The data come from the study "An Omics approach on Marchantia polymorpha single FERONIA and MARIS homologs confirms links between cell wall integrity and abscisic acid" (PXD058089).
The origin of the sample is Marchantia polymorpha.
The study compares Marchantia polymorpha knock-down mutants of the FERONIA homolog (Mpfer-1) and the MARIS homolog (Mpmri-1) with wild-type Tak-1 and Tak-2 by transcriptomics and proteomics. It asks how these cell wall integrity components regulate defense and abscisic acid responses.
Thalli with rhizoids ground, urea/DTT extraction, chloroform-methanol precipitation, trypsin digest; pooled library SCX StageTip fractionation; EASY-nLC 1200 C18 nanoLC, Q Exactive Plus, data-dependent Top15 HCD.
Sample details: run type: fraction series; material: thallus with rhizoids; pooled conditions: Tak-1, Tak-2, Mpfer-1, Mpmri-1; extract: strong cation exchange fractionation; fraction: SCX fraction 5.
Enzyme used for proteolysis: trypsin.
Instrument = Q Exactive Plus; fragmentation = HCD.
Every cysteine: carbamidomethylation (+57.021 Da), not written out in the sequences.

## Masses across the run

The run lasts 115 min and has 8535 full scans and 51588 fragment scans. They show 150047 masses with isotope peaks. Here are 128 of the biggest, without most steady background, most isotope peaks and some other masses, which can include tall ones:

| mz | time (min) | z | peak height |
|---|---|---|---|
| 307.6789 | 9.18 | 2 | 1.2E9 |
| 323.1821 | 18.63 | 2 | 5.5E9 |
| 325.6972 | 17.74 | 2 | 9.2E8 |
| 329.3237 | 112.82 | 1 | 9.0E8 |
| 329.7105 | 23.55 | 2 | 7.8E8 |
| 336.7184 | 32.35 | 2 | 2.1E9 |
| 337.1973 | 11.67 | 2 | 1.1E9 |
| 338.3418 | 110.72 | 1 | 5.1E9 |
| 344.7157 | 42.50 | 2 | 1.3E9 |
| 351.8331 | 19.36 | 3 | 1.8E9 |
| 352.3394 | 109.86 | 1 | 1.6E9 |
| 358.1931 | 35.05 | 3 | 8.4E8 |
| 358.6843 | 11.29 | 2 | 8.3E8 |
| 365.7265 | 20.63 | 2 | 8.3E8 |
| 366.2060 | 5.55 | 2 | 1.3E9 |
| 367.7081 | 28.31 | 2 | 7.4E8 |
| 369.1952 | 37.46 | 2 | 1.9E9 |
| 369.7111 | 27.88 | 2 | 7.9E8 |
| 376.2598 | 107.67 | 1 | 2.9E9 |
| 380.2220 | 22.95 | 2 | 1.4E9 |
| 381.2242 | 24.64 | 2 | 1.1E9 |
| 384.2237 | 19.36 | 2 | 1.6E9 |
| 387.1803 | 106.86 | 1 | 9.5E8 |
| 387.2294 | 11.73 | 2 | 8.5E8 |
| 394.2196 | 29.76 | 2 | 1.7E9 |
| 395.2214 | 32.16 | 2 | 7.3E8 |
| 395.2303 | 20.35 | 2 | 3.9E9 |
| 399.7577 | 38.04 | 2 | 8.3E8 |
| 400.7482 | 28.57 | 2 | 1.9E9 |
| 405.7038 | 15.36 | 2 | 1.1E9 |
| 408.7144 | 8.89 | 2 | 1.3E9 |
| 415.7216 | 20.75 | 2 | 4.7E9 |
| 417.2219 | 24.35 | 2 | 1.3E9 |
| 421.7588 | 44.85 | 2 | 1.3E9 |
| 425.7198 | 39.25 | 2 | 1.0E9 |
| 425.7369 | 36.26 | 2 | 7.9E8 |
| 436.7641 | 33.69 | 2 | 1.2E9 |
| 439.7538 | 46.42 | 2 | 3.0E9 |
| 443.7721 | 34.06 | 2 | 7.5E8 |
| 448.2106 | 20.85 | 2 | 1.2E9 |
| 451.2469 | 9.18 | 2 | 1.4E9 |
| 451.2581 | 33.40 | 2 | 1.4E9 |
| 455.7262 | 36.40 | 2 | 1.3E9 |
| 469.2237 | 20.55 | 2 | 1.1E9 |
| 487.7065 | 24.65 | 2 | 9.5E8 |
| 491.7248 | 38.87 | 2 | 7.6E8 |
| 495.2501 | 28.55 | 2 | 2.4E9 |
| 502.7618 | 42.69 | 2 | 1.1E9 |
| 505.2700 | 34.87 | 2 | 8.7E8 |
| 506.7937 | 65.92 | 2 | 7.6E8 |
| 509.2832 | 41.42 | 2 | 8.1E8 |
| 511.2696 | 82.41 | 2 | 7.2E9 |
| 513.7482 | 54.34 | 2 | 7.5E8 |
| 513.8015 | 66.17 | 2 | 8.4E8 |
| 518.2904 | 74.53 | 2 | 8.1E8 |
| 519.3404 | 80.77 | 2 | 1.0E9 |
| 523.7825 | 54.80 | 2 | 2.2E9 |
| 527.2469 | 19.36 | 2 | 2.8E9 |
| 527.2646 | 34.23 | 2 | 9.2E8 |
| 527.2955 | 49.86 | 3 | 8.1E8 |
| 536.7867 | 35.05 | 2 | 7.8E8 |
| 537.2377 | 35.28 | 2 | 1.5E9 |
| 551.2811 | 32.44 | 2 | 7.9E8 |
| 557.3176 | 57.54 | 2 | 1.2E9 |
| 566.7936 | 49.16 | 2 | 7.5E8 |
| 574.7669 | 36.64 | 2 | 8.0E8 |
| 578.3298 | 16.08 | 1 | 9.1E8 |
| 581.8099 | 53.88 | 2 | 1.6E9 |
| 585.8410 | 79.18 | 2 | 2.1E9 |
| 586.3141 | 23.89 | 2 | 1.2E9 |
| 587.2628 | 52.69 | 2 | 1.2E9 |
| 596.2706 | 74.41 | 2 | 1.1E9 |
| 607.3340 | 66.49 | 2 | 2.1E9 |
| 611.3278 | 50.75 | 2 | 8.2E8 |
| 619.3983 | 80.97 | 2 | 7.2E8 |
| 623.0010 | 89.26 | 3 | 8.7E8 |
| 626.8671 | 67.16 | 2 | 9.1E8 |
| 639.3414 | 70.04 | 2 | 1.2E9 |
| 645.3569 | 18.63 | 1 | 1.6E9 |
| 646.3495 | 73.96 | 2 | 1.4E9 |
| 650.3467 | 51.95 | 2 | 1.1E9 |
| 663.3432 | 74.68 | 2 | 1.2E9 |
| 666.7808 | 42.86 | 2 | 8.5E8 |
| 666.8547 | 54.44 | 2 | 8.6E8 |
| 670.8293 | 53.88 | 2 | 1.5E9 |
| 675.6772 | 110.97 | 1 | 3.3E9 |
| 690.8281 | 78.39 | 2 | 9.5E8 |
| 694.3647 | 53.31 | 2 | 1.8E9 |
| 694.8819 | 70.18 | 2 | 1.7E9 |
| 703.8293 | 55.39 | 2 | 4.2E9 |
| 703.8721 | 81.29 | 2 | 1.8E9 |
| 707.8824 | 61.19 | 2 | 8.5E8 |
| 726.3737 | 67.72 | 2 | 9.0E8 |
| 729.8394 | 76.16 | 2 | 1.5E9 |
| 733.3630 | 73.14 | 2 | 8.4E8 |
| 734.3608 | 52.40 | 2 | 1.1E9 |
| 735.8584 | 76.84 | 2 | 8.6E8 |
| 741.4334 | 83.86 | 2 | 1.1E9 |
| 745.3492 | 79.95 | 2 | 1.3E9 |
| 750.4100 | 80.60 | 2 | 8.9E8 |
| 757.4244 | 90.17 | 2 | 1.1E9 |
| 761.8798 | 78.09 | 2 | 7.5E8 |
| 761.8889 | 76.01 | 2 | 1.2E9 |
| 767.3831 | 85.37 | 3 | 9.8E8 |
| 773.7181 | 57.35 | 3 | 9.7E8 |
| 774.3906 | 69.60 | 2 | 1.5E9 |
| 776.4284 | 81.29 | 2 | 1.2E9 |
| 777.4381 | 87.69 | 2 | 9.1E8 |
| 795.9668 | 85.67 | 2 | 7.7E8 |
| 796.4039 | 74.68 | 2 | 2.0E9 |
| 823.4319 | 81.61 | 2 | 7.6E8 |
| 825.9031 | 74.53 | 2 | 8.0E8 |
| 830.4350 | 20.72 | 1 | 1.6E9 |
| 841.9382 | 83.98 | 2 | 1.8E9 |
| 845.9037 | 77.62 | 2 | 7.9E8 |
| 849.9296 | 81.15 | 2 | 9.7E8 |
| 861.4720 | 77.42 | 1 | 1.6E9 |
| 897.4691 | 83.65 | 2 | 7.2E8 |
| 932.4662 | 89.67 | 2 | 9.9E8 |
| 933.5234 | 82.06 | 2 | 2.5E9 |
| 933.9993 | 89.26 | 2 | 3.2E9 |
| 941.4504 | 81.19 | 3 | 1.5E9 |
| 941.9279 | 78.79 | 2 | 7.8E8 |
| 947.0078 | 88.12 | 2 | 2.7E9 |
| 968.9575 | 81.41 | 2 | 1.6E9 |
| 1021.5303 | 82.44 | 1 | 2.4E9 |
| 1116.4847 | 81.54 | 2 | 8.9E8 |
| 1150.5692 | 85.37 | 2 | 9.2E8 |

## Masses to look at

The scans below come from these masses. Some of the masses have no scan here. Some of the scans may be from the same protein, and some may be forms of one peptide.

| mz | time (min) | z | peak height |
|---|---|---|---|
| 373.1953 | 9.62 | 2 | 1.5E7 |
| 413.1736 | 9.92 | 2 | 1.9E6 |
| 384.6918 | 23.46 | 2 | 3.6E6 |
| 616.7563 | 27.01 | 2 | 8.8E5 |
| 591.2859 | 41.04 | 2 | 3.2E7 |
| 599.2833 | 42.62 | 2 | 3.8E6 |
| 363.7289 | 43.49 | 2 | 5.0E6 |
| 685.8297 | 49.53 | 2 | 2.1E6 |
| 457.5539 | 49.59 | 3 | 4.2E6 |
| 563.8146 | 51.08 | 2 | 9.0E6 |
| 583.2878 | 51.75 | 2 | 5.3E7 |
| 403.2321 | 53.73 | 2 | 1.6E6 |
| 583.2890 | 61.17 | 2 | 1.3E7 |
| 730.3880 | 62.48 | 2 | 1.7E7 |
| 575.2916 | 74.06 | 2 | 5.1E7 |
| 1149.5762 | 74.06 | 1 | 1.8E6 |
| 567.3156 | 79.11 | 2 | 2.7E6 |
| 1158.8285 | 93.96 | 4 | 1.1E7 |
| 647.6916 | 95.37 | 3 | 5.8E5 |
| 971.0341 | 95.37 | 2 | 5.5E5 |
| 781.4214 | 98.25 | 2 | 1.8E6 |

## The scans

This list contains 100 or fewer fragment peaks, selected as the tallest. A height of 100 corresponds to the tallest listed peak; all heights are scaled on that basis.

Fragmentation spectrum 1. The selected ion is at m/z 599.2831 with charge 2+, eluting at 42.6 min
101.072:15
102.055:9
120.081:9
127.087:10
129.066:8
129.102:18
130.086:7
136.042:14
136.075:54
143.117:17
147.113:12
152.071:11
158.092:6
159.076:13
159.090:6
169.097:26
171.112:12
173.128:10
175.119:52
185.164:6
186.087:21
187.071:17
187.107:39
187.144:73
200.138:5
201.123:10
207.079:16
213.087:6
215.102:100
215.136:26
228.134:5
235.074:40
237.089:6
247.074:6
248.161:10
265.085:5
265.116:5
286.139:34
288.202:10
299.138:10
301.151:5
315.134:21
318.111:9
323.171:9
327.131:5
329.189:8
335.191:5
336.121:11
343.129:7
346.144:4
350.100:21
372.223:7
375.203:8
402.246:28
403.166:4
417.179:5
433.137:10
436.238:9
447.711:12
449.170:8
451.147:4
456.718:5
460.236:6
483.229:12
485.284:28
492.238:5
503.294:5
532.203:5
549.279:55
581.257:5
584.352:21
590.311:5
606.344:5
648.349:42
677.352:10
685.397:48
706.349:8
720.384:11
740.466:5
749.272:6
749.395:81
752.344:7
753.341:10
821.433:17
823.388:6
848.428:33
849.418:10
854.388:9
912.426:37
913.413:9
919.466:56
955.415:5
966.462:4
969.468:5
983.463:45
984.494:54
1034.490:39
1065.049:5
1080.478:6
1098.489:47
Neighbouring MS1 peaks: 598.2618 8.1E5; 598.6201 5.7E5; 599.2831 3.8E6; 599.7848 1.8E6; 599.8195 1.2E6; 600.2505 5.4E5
Ion assignments:
- 175.119: y1
- 288.202: y2
- 402.246: y3
- 549.279: y4
- 648.349: y5
- 749.395: y6
- 375.203: y6^2+
- 912.426: y7
- 456.718: y7^2+
- 983.463: y8
- 492.238: y8^2+
- 1098.489: y9
- 215.102: b2
- 286.139: b3
- 449.170: b4
- 158.092: y1-NH3
- 485.284: y4-CH4SO
- 584.352: y5-CH4SO
- 685.397: y6-CH4SO
- 848.428: y7-CH4SO
- 447.711: y7-H2O^2+
- 919.466: y8-CH4SO
- 460.236: y8-CH4SO^2+
- 483.229: y8-H2O^2+
- 1034.490: y9-CH4SO
- 1080.478: y9-H2O
- 532.203: b5-H2O
- 187.107: a2
- 318.111: int. AM(+31.99)T-H2O
- 336.121: int. AM(+31.99)T
- 350.100: int. DAM(+31.99)
- 451.147: int. DAM(+31.99)T
Leading candidate: VDAM(+31.99)TVM(+15.99)NIR (probable)
Protein: Germin-like protein (AXG93_1054s1600, A0A176WP56)

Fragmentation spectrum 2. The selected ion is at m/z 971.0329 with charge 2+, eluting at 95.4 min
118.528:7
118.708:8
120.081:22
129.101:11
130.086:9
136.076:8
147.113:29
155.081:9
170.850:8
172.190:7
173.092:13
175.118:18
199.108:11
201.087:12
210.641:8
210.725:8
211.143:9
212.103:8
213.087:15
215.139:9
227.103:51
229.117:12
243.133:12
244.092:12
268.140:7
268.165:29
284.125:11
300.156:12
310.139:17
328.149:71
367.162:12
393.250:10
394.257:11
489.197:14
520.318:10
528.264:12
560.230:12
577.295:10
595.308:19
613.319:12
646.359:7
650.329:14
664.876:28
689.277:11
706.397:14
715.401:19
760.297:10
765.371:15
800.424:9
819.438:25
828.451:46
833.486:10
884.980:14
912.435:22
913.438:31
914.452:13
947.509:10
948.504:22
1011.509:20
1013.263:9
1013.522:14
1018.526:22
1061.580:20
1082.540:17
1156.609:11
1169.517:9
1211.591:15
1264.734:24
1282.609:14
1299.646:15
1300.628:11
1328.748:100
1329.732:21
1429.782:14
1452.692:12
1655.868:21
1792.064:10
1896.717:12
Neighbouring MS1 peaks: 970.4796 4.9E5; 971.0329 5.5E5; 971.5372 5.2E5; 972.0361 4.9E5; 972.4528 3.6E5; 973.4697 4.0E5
Ion assignments:
- 147.113: y1
- 520.318: y4
- 833.486: y7
- 948.504: y8
- 1061.580: y9
- 1328.748: y12
- 664.876: y12^2+
- 1429.782: y13
- 715.401: y13^2+
- 1655.868: y15
- 828.451: y15^2+
- 884.980: y16^2+
- 173.092: b2
- 613.319: b6
- 129.101: y1-H2O
- 130.086: y1-NH3
- 706.397: y13-H2O^2+
- 819.438: y15-H2O^2+
- 155.081: b2-H2O
- 268.165: b3-H2O
- 595.308: b6-H2O
- 300.156: int. DLA
- 310.139: int. PET-H2O
- 328.149: int. PET
Leading candidate: ATLPETPGLLDLAEIM(+15.99)IK (secure)
Protein: AB hydrolase-1 domain-containing protein (AXG93_3309s1140, A0A176W4F1)

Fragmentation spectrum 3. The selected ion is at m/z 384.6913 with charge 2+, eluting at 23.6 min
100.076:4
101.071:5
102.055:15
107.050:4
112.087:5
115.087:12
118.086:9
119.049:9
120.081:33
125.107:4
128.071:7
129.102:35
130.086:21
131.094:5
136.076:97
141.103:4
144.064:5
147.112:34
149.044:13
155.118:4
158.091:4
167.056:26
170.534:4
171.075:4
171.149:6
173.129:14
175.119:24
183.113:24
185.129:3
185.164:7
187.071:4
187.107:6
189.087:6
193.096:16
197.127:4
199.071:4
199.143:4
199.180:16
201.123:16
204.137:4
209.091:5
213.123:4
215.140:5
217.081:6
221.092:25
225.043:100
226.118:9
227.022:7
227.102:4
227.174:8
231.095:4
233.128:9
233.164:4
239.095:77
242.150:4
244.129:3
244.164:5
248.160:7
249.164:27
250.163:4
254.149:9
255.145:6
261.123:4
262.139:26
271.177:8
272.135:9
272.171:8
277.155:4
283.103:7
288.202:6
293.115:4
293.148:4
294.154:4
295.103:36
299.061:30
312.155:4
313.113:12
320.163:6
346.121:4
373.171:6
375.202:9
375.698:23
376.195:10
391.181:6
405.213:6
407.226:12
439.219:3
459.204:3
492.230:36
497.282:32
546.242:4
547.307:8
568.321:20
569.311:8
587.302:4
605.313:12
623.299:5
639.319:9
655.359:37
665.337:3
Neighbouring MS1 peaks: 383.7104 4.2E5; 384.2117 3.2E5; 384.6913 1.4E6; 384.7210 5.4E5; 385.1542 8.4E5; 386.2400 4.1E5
Ion assignments: -
Leading candidate: none found

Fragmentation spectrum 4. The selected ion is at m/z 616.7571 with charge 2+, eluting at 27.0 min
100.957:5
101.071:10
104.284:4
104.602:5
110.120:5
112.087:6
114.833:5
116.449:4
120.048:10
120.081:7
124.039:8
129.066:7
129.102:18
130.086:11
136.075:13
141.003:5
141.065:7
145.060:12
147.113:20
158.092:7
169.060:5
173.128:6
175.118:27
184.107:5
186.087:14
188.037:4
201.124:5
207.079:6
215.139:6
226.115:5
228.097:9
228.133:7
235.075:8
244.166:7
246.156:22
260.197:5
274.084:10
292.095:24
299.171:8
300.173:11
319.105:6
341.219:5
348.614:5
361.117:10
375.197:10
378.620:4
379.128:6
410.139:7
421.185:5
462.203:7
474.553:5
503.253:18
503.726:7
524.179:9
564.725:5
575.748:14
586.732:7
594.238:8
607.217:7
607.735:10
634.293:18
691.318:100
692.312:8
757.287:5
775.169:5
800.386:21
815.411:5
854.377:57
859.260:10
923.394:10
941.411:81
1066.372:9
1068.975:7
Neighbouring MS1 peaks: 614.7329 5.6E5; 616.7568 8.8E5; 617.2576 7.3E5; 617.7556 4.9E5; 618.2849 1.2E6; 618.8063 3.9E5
Ion assignments:
- 175.118: y1
- 246.156: y2
- 375.197: y3
- 503.253: y4
- 634.293: y5
- 691.318: y6
- 854.377: y7
- 941.411: y8
- 145.060: b2
- 292.095: b3
- 379.128: b4
- 158.092: y1-NH3
- 923.394: y8-H2O
- 462.203: y8-H2O^2+
- 564.725: y10-NH3^2+
- 228.097: b3-CH4SO
- 274.084: b3-H2O
- 361.117: b4-H2O
- 524.179: b5-H2O
- 207.079: int. M(+15.99)S-CO
- 235.075: int. M(+15.99)S
- 101.071: imm Q
- 112.087: imm R-NH3
- 136.075: imm Y
Leading candidate: SGM(+15.99)SYGMQEAR (secure)
Protein: Uncharacterized protein (AXG93_2587s1170, A0A176WSZ5)

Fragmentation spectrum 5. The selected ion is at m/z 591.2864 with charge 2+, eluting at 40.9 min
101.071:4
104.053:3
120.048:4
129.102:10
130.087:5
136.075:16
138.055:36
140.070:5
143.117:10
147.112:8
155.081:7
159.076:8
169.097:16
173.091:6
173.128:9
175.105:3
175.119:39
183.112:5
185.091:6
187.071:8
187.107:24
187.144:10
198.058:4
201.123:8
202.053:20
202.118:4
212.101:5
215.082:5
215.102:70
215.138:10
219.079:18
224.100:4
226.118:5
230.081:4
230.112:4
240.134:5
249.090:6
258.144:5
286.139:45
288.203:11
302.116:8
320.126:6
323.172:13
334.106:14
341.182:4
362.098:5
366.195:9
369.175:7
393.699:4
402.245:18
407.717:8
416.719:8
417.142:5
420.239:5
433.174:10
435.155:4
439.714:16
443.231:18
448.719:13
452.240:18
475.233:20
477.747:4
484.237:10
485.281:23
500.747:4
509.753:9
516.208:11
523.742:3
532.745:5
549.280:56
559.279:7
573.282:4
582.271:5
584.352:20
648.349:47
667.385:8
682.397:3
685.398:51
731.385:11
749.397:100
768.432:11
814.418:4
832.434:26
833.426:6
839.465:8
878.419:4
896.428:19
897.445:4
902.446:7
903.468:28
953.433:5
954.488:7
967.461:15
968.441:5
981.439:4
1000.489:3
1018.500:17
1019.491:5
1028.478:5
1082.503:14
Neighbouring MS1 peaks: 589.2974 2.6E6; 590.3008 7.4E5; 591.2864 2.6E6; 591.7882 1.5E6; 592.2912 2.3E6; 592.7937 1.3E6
Compared with scan 1, the neutral mass is about 15.99 Da lighter. The peaks in common include scan 1's b2, b3, y1, y2, y3, y4, y5 and y6. Shifted by that mass, divided by the ion's charge: that scan's b4 to 433.174, y7 to 896.428, y7^2+ to 448.719, y8 to 967.461, y8^2+ to 484.237.
Ion assignments:
- 175.119: y1
- 288.203: y2
- 402.245: y3
- 549.280: y4
- 648.349: y5
- 749.397: y6
- 896.428: y7
- 448.719: y7^2+
- 967.461: y8
- 484.237: y8^2+
- 1082.503: y9
- 215.102: b2
- 286.139: b3
- 433.174: b4
- 485.281: y4-CH4SO
- 584.352: y5-CH4SO
- 685.398: y6-CH4SO
- 731.385: y6-H2O
- 366.195: y6-H2O^2+
- 832.434: y7-CH4SO
- 878.419: y7-H2O
- 416.719: y7-CH4SO^2+
- 439.714: y7-H2O^2+
- 903.468: y8-CH4SO
- 452.240: y8-CH4SO^2+
- 475.233: y8-H2O^2+
- 1018.500: y9-CH4SO
- 532.745: y9-H2O^2+
- 369.175: b4-CH4SO
- 516.208: b5-H2O
- 187.107: a2
- 258.144: a3
- 159.076: int. DA-CO
- 173.128: int. TV-CO
- 183.112: int. TV-H2O
- 187.071: int. DA
- 201.123: int. TV
- 219.079: int. AM(+15.99)
- 249.090: int. M(+15.99)T
- 302.116: int. AM(+15.99)T-H2O
- 320.126: int. AM(+15.99)T
- 334.106: int. DAM(+15.99)
- 435.155: int. DAM(+15.99)T
- 104.053: imm M
Leading candidate: VDAM(+15.99)TVM(+15.99)NIR (secure)
Protein: Germin-like protein (AXG93_1054s1600, A0A176WP56)

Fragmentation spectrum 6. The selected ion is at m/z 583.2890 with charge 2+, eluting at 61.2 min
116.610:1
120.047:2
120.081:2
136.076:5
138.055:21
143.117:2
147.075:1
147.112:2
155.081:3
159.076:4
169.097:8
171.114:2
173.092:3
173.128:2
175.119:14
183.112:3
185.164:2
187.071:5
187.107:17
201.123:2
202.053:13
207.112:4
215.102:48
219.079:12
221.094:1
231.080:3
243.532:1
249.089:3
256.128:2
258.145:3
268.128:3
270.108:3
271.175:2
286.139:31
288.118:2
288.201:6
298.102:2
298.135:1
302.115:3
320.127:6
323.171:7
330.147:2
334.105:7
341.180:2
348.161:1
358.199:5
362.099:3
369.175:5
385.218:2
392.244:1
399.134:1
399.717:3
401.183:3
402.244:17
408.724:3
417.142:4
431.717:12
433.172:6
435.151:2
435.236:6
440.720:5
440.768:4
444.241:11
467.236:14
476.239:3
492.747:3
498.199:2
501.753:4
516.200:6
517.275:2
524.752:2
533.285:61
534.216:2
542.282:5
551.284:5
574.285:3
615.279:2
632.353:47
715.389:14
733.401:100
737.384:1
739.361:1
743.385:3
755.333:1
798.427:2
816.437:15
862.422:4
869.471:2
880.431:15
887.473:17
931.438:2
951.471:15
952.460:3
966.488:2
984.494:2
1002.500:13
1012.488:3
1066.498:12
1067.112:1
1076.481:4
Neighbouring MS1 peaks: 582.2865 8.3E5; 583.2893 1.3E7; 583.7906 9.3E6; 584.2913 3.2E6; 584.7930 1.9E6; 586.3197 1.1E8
Relative to scan 5, this peptide measures about 15.99 Da lighter. Shared peaks include scan 5's b2, b3, b4, y1, y2 and y3. Moved by the same mass, divided by the ion's charge: scan 5's y4 to 533.285, y5 to 632.353, y6 to 733.401, y7 to 880.431, y7^2+ to 440.720.
Ion assignments:
- 175.119: y1
- 288.201: y2
- 402.244: y3
- 533.285: y4
- 632.353: y5
- 733.401: y6
- 880.431: y7
- 440.720: y7^2+
- 951.471: y8
- 476.239: y8^2+
- 1066.498: y9
- 215.102: b2
- 286.139: b3
- 433.172: b4
- 534.216: b5
- 271.175: y2-NH3
- 385.218: y3-NH3
- 715.389: y6-H2O
- 358.199: y6-H2O^2+
- 816.437: y7-CH4SO
- 862.422: y7-H2O
- 408.724: y7-CH4SO^2+
- 431.717: y7-H2O^2+
- 887.473: y8-CH4SO
- 444.241: y8-CH4SO^2+
- 467.236: y8-H2O^2+
- 1002.500: y9-CH4SO
- 524.752: y9-H2O^2+
- 268.128: b3-H2O
- 369.175: b4-CH4SO
- 615.279: b6-H2O
- 187.107: a2
- 258.145: a3
- 551.284: p-CH4SO^2+
- 574.285: p-H2O^2+
- 159.076: int. DA-CO
- 173.128: int. TV-CO
- 183.112: int. TV-H2O
- 187.071: int. DA
- 201.123: int. TV
- 219.079: int. AM(+15.99)
- 221.094: int. M(+15.99)T-CO
- 231.080: int. M(+15.99)T-H2O
- 249.089: int. M(+15.99)T
- 302.115: int. AM(+15.99)T-H2O
- 320.127: int. AM(+15.99)T
- 334.105: int. DAM(+15.99)
- 435.151: int. DAM(+15.99)T
Leading candidate: VDAM(+15.99)TVMNIR (secure)
Protein: Germin-like protein (AXG93_1054s1600, A0A176WP56)

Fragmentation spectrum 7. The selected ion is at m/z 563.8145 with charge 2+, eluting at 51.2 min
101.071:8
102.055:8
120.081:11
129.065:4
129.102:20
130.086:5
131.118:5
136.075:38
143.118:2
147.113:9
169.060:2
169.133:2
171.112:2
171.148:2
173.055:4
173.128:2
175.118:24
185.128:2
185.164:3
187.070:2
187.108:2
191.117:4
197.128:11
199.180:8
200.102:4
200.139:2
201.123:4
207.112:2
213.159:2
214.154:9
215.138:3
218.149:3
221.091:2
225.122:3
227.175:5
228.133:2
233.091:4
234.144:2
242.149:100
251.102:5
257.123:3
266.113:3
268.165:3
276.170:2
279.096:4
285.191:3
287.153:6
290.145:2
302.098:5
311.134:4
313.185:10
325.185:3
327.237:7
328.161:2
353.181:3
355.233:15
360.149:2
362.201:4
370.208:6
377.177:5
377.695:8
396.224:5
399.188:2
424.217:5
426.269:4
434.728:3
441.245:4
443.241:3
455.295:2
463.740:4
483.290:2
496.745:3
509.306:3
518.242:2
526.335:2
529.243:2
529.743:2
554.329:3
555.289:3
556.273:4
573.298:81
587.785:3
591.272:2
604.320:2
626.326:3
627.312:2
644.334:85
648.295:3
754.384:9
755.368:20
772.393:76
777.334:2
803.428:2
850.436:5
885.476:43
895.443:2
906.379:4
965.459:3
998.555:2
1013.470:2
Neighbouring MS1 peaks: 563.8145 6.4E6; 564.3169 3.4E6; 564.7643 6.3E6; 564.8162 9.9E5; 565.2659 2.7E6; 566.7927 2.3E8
Ion assignments:
- 175.118: y1
- 290.145: y2
- 377.177: y3
- 573.298: y5
- 287.153: y5^2+
- 644.334: y6
- 772.393: y7
- 885.476: y8
- 443.241: y8^2+
- 998.555: y9
- 129.065: b2
- 242.149: b3
- 355.233: b4
- 483.290: b5
- 554.329: b6
- 360.149: y3-NH3
- 555.289: y5-H2O
- 556.273: y5-NH3
- 626.326: y6-H2O
- 627.312: y6-NH3
- 754.384: y7-H2O
- 755.368: y7-NH3
- 377.695: y7-H2O^2+
- 434.728: y8-NH3^2+
- 101.071: a2
- 214.154: a3
- 327.237: a4
- 455.295: a5
- 526.335: a6
- 169.133: int. PV-CO
- 185.128: int. AI
- 187.108: int. VS
- 197.128: int. PV
- 199.180: int. IL-CO
- 200.102: int. QA
- 227.175: int. IL
- 268.165: int. APV
- 313.185: int. LQA
- 396.224: int. QAPV
- 399.188: int. PVSD
- 426.269: int. AILQ
Leading candidate: GAILQAPVSDR (secure)
Protein: AB hydrolase-1 domain-containing protein (AXG93_3309s1140, A0A176W4F1)

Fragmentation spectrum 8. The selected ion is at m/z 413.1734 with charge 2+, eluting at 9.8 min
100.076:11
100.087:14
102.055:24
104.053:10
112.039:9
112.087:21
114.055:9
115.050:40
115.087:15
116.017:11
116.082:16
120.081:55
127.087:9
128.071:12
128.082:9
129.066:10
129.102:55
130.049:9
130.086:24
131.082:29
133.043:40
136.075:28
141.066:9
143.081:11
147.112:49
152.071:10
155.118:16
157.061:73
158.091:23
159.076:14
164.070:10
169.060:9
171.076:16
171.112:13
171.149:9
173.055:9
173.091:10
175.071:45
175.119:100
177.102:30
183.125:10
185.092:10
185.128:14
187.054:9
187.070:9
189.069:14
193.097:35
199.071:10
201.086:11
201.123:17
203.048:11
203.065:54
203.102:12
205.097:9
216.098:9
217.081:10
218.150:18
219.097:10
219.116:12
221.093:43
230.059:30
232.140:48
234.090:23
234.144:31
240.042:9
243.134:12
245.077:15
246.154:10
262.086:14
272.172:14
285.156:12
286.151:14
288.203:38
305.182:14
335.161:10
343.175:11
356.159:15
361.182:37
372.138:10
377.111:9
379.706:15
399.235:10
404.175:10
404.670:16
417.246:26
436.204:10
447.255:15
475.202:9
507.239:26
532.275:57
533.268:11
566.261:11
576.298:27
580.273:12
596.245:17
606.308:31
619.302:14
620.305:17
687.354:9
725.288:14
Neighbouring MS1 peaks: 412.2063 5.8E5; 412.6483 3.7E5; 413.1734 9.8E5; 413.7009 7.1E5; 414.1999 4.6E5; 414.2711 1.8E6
Ion assignments: -
Leading candidate: unassigned

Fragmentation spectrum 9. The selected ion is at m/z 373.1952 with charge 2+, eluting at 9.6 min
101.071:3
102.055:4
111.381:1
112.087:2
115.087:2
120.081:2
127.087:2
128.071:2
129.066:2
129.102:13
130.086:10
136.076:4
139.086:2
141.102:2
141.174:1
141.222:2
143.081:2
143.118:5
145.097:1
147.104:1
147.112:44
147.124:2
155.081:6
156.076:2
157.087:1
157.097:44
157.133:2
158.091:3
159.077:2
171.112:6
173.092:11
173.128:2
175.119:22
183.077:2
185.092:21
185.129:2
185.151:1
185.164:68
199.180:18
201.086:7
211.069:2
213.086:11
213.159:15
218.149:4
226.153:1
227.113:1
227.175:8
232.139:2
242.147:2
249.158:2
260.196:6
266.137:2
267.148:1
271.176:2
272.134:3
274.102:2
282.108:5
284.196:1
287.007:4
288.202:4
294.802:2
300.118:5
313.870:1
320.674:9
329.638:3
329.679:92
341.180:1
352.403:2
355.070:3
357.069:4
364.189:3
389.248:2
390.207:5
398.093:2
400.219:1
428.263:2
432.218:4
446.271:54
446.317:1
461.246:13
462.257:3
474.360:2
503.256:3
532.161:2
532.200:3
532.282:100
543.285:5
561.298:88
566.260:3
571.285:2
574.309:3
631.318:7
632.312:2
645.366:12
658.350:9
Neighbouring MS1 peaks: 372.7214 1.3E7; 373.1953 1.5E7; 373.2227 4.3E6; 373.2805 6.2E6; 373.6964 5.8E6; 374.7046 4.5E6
Ion assignments: -
Leading candidate: no peptide assigned
Some peaks fit a peptide that may have been co-isolated: VIAATNR/2 at m/z 372.72, with y1 175.119, b2 213.159, b3 284.196, y3 390.207, y4 461.246, y5 532.282, y6 645.366

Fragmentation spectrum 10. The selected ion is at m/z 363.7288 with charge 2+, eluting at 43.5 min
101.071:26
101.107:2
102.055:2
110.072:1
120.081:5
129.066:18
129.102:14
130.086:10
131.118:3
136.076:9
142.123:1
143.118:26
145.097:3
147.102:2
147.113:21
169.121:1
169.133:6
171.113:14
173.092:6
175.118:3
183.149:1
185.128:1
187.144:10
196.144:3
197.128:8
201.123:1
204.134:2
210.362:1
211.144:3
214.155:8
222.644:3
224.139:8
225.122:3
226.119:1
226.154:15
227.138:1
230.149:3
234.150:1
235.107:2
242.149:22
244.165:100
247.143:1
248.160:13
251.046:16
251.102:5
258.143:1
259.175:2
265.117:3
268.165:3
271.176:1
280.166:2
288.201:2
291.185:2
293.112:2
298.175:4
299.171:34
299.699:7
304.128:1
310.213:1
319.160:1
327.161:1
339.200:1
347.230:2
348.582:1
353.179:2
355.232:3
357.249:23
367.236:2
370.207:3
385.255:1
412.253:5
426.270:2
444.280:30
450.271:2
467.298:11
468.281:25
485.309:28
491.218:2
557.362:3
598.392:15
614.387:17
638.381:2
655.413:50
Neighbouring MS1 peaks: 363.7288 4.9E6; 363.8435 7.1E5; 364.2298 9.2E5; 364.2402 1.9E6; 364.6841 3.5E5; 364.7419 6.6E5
Ion assignments:
- 147.113: y1
- 244.165: y2
- 357.249: y3
- 485.309: y4
- 598.392: y5
- 299.699: y5^2+
- 655.413: y6
- 129.066: b2
- 242.149: b3
- 370.207: b4
- 129.102: y1-H2O
- 130.086: y1-NH3
- 226.154: y2-H2O
- 227.138: y2-NH3
- 467.298: y4-H2O
- 468.281: y4-NH3
- 291.185: y5-NH3^2+
- 638.381: y6-NH3
- 224.139: b3-H2O
- 353.179: b4-NH3
- 101.071: a2
- 214.155: a3
- 143.118: int. GI-CO
- 171.113: int. GI
- 183.149: int. LP-CO
- 211.144: int. LP
- 299.171: int. GIQ
- 339.200: int. QLP
- 355.232: int. IQL
- 412.253: int. GIQL
- 101.107: imm K
Leading candidate: AGIQLPK (secure)
Protein: Amidohydrolase-related domain-containing protein (AXG93_3105s1110, A0A176WK14)

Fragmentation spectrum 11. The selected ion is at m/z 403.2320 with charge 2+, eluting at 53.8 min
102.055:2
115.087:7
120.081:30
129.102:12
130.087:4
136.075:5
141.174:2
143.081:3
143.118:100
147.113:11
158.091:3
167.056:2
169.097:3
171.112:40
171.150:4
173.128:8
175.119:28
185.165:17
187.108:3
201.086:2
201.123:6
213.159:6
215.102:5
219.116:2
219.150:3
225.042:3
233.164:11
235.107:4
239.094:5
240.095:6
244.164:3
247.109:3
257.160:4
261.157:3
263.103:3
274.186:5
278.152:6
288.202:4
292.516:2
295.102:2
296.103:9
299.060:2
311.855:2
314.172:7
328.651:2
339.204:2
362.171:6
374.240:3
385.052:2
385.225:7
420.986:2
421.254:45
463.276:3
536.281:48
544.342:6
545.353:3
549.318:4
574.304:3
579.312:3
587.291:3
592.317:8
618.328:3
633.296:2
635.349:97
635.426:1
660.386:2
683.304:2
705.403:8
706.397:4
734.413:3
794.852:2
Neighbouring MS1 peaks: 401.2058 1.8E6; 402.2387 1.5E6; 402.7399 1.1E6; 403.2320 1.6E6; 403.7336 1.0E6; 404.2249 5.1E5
Ion assignments:
- 175.119: y1
- 274.186: y2
- 421.254: y3
- 536.281: y4
- 635.349: y5
- 734.413: y6
- 171.112: b2
- 158.091: y1-NH3
- 257.160: y2-NH3
- 618.328: y5-NH3
- 143.118: a2
- 187.108: int. VD-CO
- 215.102: int. VD
- 235.107: int. DF-CO
- 263.103: int. DF
- 314.172: int. VVD
- 362.171: int. VDF
- 120.081: imm F
Leading candidate: AVVDFVR (secure)
Protein: AB hydrolase-1 domain-containing protein (AXG93_3309s1140, A0A176W4F1)

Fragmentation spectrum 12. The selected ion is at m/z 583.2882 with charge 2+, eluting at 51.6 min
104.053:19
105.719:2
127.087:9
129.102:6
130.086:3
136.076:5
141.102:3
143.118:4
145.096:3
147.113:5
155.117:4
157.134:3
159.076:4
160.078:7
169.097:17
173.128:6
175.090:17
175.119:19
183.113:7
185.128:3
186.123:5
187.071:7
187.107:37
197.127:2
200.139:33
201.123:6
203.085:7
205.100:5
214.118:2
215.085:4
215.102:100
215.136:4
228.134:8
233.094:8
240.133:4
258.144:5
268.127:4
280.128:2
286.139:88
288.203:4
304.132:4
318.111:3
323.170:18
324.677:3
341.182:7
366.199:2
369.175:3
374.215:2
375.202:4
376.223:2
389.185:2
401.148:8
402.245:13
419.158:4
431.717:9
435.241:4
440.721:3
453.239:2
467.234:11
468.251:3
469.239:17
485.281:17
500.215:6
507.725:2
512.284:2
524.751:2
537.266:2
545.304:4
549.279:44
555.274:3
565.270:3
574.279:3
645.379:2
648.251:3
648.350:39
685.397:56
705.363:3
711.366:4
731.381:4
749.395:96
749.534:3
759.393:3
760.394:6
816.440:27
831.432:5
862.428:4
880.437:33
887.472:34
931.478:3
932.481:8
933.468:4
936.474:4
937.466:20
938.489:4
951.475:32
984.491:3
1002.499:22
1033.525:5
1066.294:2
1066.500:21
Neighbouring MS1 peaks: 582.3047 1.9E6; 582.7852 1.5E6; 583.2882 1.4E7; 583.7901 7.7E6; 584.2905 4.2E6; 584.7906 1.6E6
The same precursor as scan 6, but 10 min earlier. A modification may sit on another residue here, which would move the fragments between the two sites. The peaks in common include that scan's b3, y1, y2, y3, y7, y7^2+, y8 and y9.
Ion assignments:
- 175.119: y1
- 288.203: y2
- 402.245: y3
- 549.279: y4
- 648.350: y5
- 324.677: y5^2+
- 749.395: y6
- 375.202: y6^2+
- 880.437: y7
- 440.721: y7^2+
- 951.475: y8
- 1066.500: y9
- 215.102: b2
- 286.139: b3
- 485.281: y4-CH4SO
- 685.397: y6-CH4SO
- 731.381: y6-H2O
- 366.199: y6-H2O^2+
- 816.440: y7-CH4SO
- 862.428: y7-H2O
- 431.717: y7-H2O^2+
- 887.472: y8-CH4SO
- 933.468: y8-H2O
- 467.234: y8-H2O^2+
- 1002.499: y9-CH4SO
- 524.751: y9-H2O^2+
- 268.127: b3-H2O
- 500.215: b5-H2O
- 187.107: a2
- 258.144: a3
- 574.279: p-H2O^2+
- 159.076: int. DA-CO
- 173.128: int. TV-CO
- 175.090: int. AM-CO
- 183.113: int. TV-H2O
- 187.071: int. DA
- 200.139: int. NI-CO
- 201.123: int. TV
- 203.085: int. AM
- 205.100: int. MT-CO
- 215.085: int. MT-H2O
- 228.134: int. NI
- 233.094: int. MT
- 304.132: int. AMT
- 318.111: int. DAM
- 419.158: int. DAMT
- 104.053: imm M
Leading candidate: VDAMTVM(+15.99)NIR (secure)
Protein: Germin-like protein (AXG93_1054s1600, A0A176WP56)

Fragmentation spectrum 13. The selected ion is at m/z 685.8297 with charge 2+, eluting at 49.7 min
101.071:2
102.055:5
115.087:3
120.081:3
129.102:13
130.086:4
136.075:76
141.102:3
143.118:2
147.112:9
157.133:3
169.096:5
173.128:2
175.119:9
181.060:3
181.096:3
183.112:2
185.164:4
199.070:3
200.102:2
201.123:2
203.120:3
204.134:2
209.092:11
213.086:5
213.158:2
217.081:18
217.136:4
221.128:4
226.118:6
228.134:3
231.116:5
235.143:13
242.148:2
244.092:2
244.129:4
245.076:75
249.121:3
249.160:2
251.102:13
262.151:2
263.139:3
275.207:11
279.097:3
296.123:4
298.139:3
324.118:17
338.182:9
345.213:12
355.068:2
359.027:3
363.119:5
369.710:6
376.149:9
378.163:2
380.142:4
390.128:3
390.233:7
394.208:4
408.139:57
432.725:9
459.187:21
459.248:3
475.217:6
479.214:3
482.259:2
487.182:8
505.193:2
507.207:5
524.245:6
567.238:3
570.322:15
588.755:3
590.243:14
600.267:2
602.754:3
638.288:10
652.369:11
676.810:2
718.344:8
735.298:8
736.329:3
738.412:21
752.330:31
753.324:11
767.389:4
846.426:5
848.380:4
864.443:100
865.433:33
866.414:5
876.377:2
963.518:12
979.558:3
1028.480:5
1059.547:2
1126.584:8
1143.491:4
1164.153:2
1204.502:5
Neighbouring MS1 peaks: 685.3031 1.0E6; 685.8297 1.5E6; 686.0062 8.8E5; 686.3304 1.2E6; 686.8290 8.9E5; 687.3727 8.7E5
Ion assignments:
- 147.112: y1
- 275.207: y2
- 390.233: y3
- 652.369: y5
- 767.389: y6
- 864.443: y7
- 432.725: y7^2+
- 963.518: y8
- 482.259: y8^2+
- 1126.584: y9
- 245.076: b2
- 408.139: b3
- 507.207: b4
- 129.102: y1-H2O
- 130.086: y1-NH3
- 846.426: y7-H2O
- 390.128: b3-H2O
- 217.081: a2
- 380.142: a3
- 479.214: a4
- 213.086: int. PD
- 235.143: int. YV-CO
- 244.129: int. DK
- 251.102: int. DY-CO
- 263.139: int. YV
- 279.097: int. DY
- 376.149: int. PDY
- 378.163: int. DYV
- 475.217: int. YVPD
- 590.243: int. PDYVD
- 102.055: imm E
- 136.075: imm Y
Leading candidate: DEYVPDYVDKK (secure)
Protein: AB hydrolase-1 domain-containing protein (AXG93_3309s1140, A0A176W4F1)

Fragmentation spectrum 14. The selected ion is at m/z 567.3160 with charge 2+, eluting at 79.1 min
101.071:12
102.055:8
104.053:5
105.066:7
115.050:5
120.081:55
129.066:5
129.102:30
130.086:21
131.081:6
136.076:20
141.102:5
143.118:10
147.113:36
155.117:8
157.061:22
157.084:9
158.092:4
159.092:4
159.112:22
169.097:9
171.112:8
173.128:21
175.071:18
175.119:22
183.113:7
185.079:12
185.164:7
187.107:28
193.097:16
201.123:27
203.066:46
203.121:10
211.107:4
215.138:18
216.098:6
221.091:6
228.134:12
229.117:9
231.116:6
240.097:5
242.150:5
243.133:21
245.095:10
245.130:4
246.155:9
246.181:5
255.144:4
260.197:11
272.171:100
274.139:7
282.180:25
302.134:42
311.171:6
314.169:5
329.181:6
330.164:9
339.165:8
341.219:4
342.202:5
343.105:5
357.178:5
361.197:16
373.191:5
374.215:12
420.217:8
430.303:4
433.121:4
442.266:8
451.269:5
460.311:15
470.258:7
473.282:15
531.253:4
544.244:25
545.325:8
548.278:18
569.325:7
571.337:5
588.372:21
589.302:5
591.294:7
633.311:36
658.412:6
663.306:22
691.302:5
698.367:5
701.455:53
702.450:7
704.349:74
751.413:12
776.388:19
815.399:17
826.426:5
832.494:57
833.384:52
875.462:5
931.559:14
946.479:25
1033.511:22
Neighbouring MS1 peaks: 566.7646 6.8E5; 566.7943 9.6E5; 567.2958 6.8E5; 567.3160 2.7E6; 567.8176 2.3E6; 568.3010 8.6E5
Ion assignments:
- 147.113: y1
- 260.197: y2
- 460.311: y4
- 588.372: y5
- 701.455: y6
- 832.494: y7
- 931.559: y8
- 203.066: b2
- 302.134: b3
- 129.102: y1-H2O
- 130.086: y1-NH3
- 175.071: a2
- 274.139: a3
- 311.171: int. LQS-H2O
- 329.181: int. LQS
- 373.191: int. MLQ
- 442.266: int. LQSL
- 101.071: imm Q
- 104.053: imm M
Leading candidate: SDVMLQSLIK (secure)
Protein: Translin-associated protein X (AXG93_2550s1290, A0A176VNB3)
Probable second peptide in the scan: VSLEACVQAR/2 at m/z 566.79, with y1 175.119, b2 187.107, y2 246.155, y3 374.215, y4 473.282, y5 633.311, y6 704.349, y8 946.479, y9 1033.511

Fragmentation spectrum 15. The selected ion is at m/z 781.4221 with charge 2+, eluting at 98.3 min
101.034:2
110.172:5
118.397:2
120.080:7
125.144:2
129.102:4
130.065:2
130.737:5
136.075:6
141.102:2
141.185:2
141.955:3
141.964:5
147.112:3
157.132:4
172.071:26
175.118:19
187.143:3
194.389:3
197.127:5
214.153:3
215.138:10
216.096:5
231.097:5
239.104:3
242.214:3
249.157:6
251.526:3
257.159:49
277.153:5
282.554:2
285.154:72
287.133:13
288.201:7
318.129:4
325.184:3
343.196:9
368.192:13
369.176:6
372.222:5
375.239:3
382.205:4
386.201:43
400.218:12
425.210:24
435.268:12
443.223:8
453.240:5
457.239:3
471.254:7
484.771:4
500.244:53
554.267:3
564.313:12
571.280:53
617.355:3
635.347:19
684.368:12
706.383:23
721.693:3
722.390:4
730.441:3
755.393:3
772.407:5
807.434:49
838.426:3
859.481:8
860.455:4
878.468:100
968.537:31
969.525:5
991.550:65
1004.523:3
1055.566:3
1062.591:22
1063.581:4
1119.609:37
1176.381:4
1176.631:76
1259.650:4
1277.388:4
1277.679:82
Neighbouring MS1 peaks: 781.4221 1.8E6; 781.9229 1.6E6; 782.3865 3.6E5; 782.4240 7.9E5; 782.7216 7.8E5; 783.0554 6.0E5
Ion assignments:
- 175.118: y1
- 288.201: y2
- 435.268: y3
- 564.313: y4
- 635.347: y5
- 706.383: y6
- 807.434: y7
- 878.468: y8
- 991.550: y9
- 1062.591: y10
- 1119.609: y11
- 1176.631: y12
- 1277.679: y13
- 101.034: b1
- 172.071: b2
- 285.154: b3
- 386.201: b4
- 443.223: b5
- 500.244: b6
- 571.280: b7
- 684.368: b8
- 860.455: y8-H2O
- 722.390: y15-H2O^2+
- 368.192: b4-H2O
- 425.210: b5-H2O
- 257.159: a3
- 772.407: p-H2O^2+
- 187.143: int. IT-CO
- 197.127: int. IT-H2O
- 215.138: int. IT
- 216.096: int. TGG
- 287.133: int. TGGA
- 343.196: int. AITG
- 120.080: imm F
Leading candidate: (+43.01)-GAITGGAIATAAEFLR (probable)
Protein: Uncharacterized protein (AXG93_2587s1170, A0A176WSZ5)

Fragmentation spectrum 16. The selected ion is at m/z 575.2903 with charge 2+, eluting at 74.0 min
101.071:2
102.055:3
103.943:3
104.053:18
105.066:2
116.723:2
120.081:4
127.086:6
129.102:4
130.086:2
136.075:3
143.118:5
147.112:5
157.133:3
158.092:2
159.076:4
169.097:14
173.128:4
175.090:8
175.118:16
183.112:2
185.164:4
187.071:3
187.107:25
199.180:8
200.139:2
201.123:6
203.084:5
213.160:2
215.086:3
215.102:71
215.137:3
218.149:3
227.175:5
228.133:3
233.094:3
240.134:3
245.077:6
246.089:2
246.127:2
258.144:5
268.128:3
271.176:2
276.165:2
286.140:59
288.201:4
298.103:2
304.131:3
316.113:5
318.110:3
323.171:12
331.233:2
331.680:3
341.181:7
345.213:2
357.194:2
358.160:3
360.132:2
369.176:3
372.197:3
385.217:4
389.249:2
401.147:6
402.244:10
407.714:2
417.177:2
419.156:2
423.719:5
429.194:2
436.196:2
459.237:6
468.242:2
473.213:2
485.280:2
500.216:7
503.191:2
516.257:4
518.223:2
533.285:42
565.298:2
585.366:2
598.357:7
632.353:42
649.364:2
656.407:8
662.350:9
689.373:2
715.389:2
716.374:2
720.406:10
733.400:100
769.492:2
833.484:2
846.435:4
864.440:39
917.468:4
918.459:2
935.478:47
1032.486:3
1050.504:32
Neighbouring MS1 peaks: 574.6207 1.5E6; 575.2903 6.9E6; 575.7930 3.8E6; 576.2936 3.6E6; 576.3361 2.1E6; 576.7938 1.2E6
Compared with scan 12, this peptide measures about 16.00 Da lighter. Recurring here: scan 12's b2, b3, y1, y2 and y3. Moved by the same mass: that scan's y4 to 533.285, y5 to 632.353, y6 to 733.400, y7 to 864.440, y8 to 935.478.
Ion assignments:
- 175.118: y1
- 288.201: y2
- 402.244: y3
- 533.285: y4
- 632.353: y5
- 733.400: y6
- 864.440: y7
- 935.478: y8
- 468.242: y8^2+
- 1050.504: y9
- 215.102: b2
- 286.140: b3
- 417.177: b4
- 518.223: b5
- 158.092: y1-NH3
- 271.176: y2-NH3
- 385.217: y3-NH3
- 516.257: y4-NH3
- 715.389: y6-H2O
- 716.374: y6-NH3
- 846.435: y7-H2O
- 423.719: y7-H2O^2+
- 917.468: y8-H2O
- 918.459: y8-NH3
- 459.237: y8-H2O^2+
- 1032.486: y9-H2O
- 268.128: b3-H2O
- 500.216: b5-H2O
- 187.107: a2
- 258.144: a3
- 159.076: int. DA-CO
- 173.128: int. TV-CO
- 175.090: int. AM-CO
- 183.112: int. TV-H2O
- 187.071: int. DA
- 200.139: int. NI-CO
- 201.123: int. TV
- 203.084: int. AM
- 215.086: int. MT-H2O
- 228.133: int. NI
- 233.094: int. MT
- 246.089: int. MN
- 304.131: int. AMT
- 318.110: int. DAM
- 419.156: int. DAMT
- 104.053: imm M
Leading candidate: VDAMTVMNIR (secure)
Protein: Germin-like protein (AXG93_1054s1600, A0A176WP56)

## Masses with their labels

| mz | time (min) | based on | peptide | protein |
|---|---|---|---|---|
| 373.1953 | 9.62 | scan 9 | no label | - |
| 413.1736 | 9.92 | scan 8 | no label | - |
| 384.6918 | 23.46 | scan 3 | no label | - |
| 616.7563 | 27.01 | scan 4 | SGM(+15.99)SYGMQEAR | Uncharacterized protein (A0A176WSZ5) |
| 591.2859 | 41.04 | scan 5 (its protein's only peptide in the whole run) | VDAM(+15.99)TVM(+15.99)NIR | Germin-like protein (A0A176WP56) (rests on one peptide) |
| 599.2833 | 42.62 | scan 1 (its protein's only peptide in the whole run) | VDAM(+31.99)TVM(+15.99)NIR | Germin-like protein (A0A176WP56) (rests on one peptide) |
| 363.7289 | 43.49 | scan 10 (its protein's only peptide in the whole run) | AGIQLPK | Amidohydrolase-related domain-containing protein (A0A176WK14) (rests on one peptide) |
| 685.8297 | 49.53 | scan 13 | DEYVPDYVDKK | AB hydrolase-1 domain-containing protein (A0A176W4F1) |
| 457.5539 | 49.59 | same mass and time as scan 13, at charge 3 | DEYVPDYVDKK | AB hydrolase-1 domain-containing protein (A0A176W4F1) |
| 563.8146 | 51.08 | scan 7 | GAILQAPVSDR | AB hydrolase-1 domain-containing protein (A0A176W4F1) |
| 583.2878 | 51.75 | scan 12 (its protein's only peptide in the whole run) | VDAMTVM(+15.99)NIR | Germin-like protein (A0A176WP56) (rests on one peptide) |
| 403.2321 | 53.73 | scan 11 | AVVDFVR | AB hydrolase-1 domain-containing protein (A0A176W4F1) |
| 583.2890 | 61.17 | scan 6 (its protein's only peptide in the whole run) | VDAM(+15.99)TVMNIR | Germin-like protein (A0A176WP56) (rests on one peptide) |
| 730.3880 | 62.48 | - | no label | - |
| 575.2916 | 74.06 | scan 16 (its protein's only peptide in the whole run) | VDAMTVMNIR | Germin-like protein (A0A176WP56) (rests on one peptide) |
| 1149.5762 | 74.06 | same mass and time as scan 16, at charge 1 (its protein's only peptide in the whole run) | VDAMTVMNIR | Germin-like protein (A0A176WP56) (rests on one peptide) |
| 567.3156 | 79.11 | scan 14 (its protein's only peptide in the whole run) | SDVMLQSLIK | Translin-associated protein X (A0A176VNB3) (rests on one peptide) |
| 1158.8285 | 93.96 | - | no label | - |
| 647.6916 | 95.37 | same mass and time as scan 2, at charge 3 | ATLPETPGLLDLAEIM(+15.99)IK | AB hydrolase-1 domain-containing protein (A0A176W4F1) |
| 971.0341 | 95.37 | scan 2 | ATLPETPGLLDLAEIM(+15.99)IK | AB hydrolase-1 domain-containing protein (A0A176W4F1) |
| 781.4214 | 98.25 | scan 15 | (+43.01)-GAITGGAIATAAEFLR | Uncharacterized protein (A0A176WSZ5) |

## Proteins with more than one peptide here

- Scans 2, 7, 11 and 13: 4 peptides of AB hydrolase-1 domain-containing protein (AXG93_3309s1140, A0A176W4F1). These scans cover residues 230-240, 244-261, 326-336 and 371-377 of its 389 residues.
- Scans 4 and 15: 2 peptides of Uncharacterized protein (AXG93_2587s1170, A0A176WSZ5). These scans cover residues 85-95 and 129-144 of its 147 residues.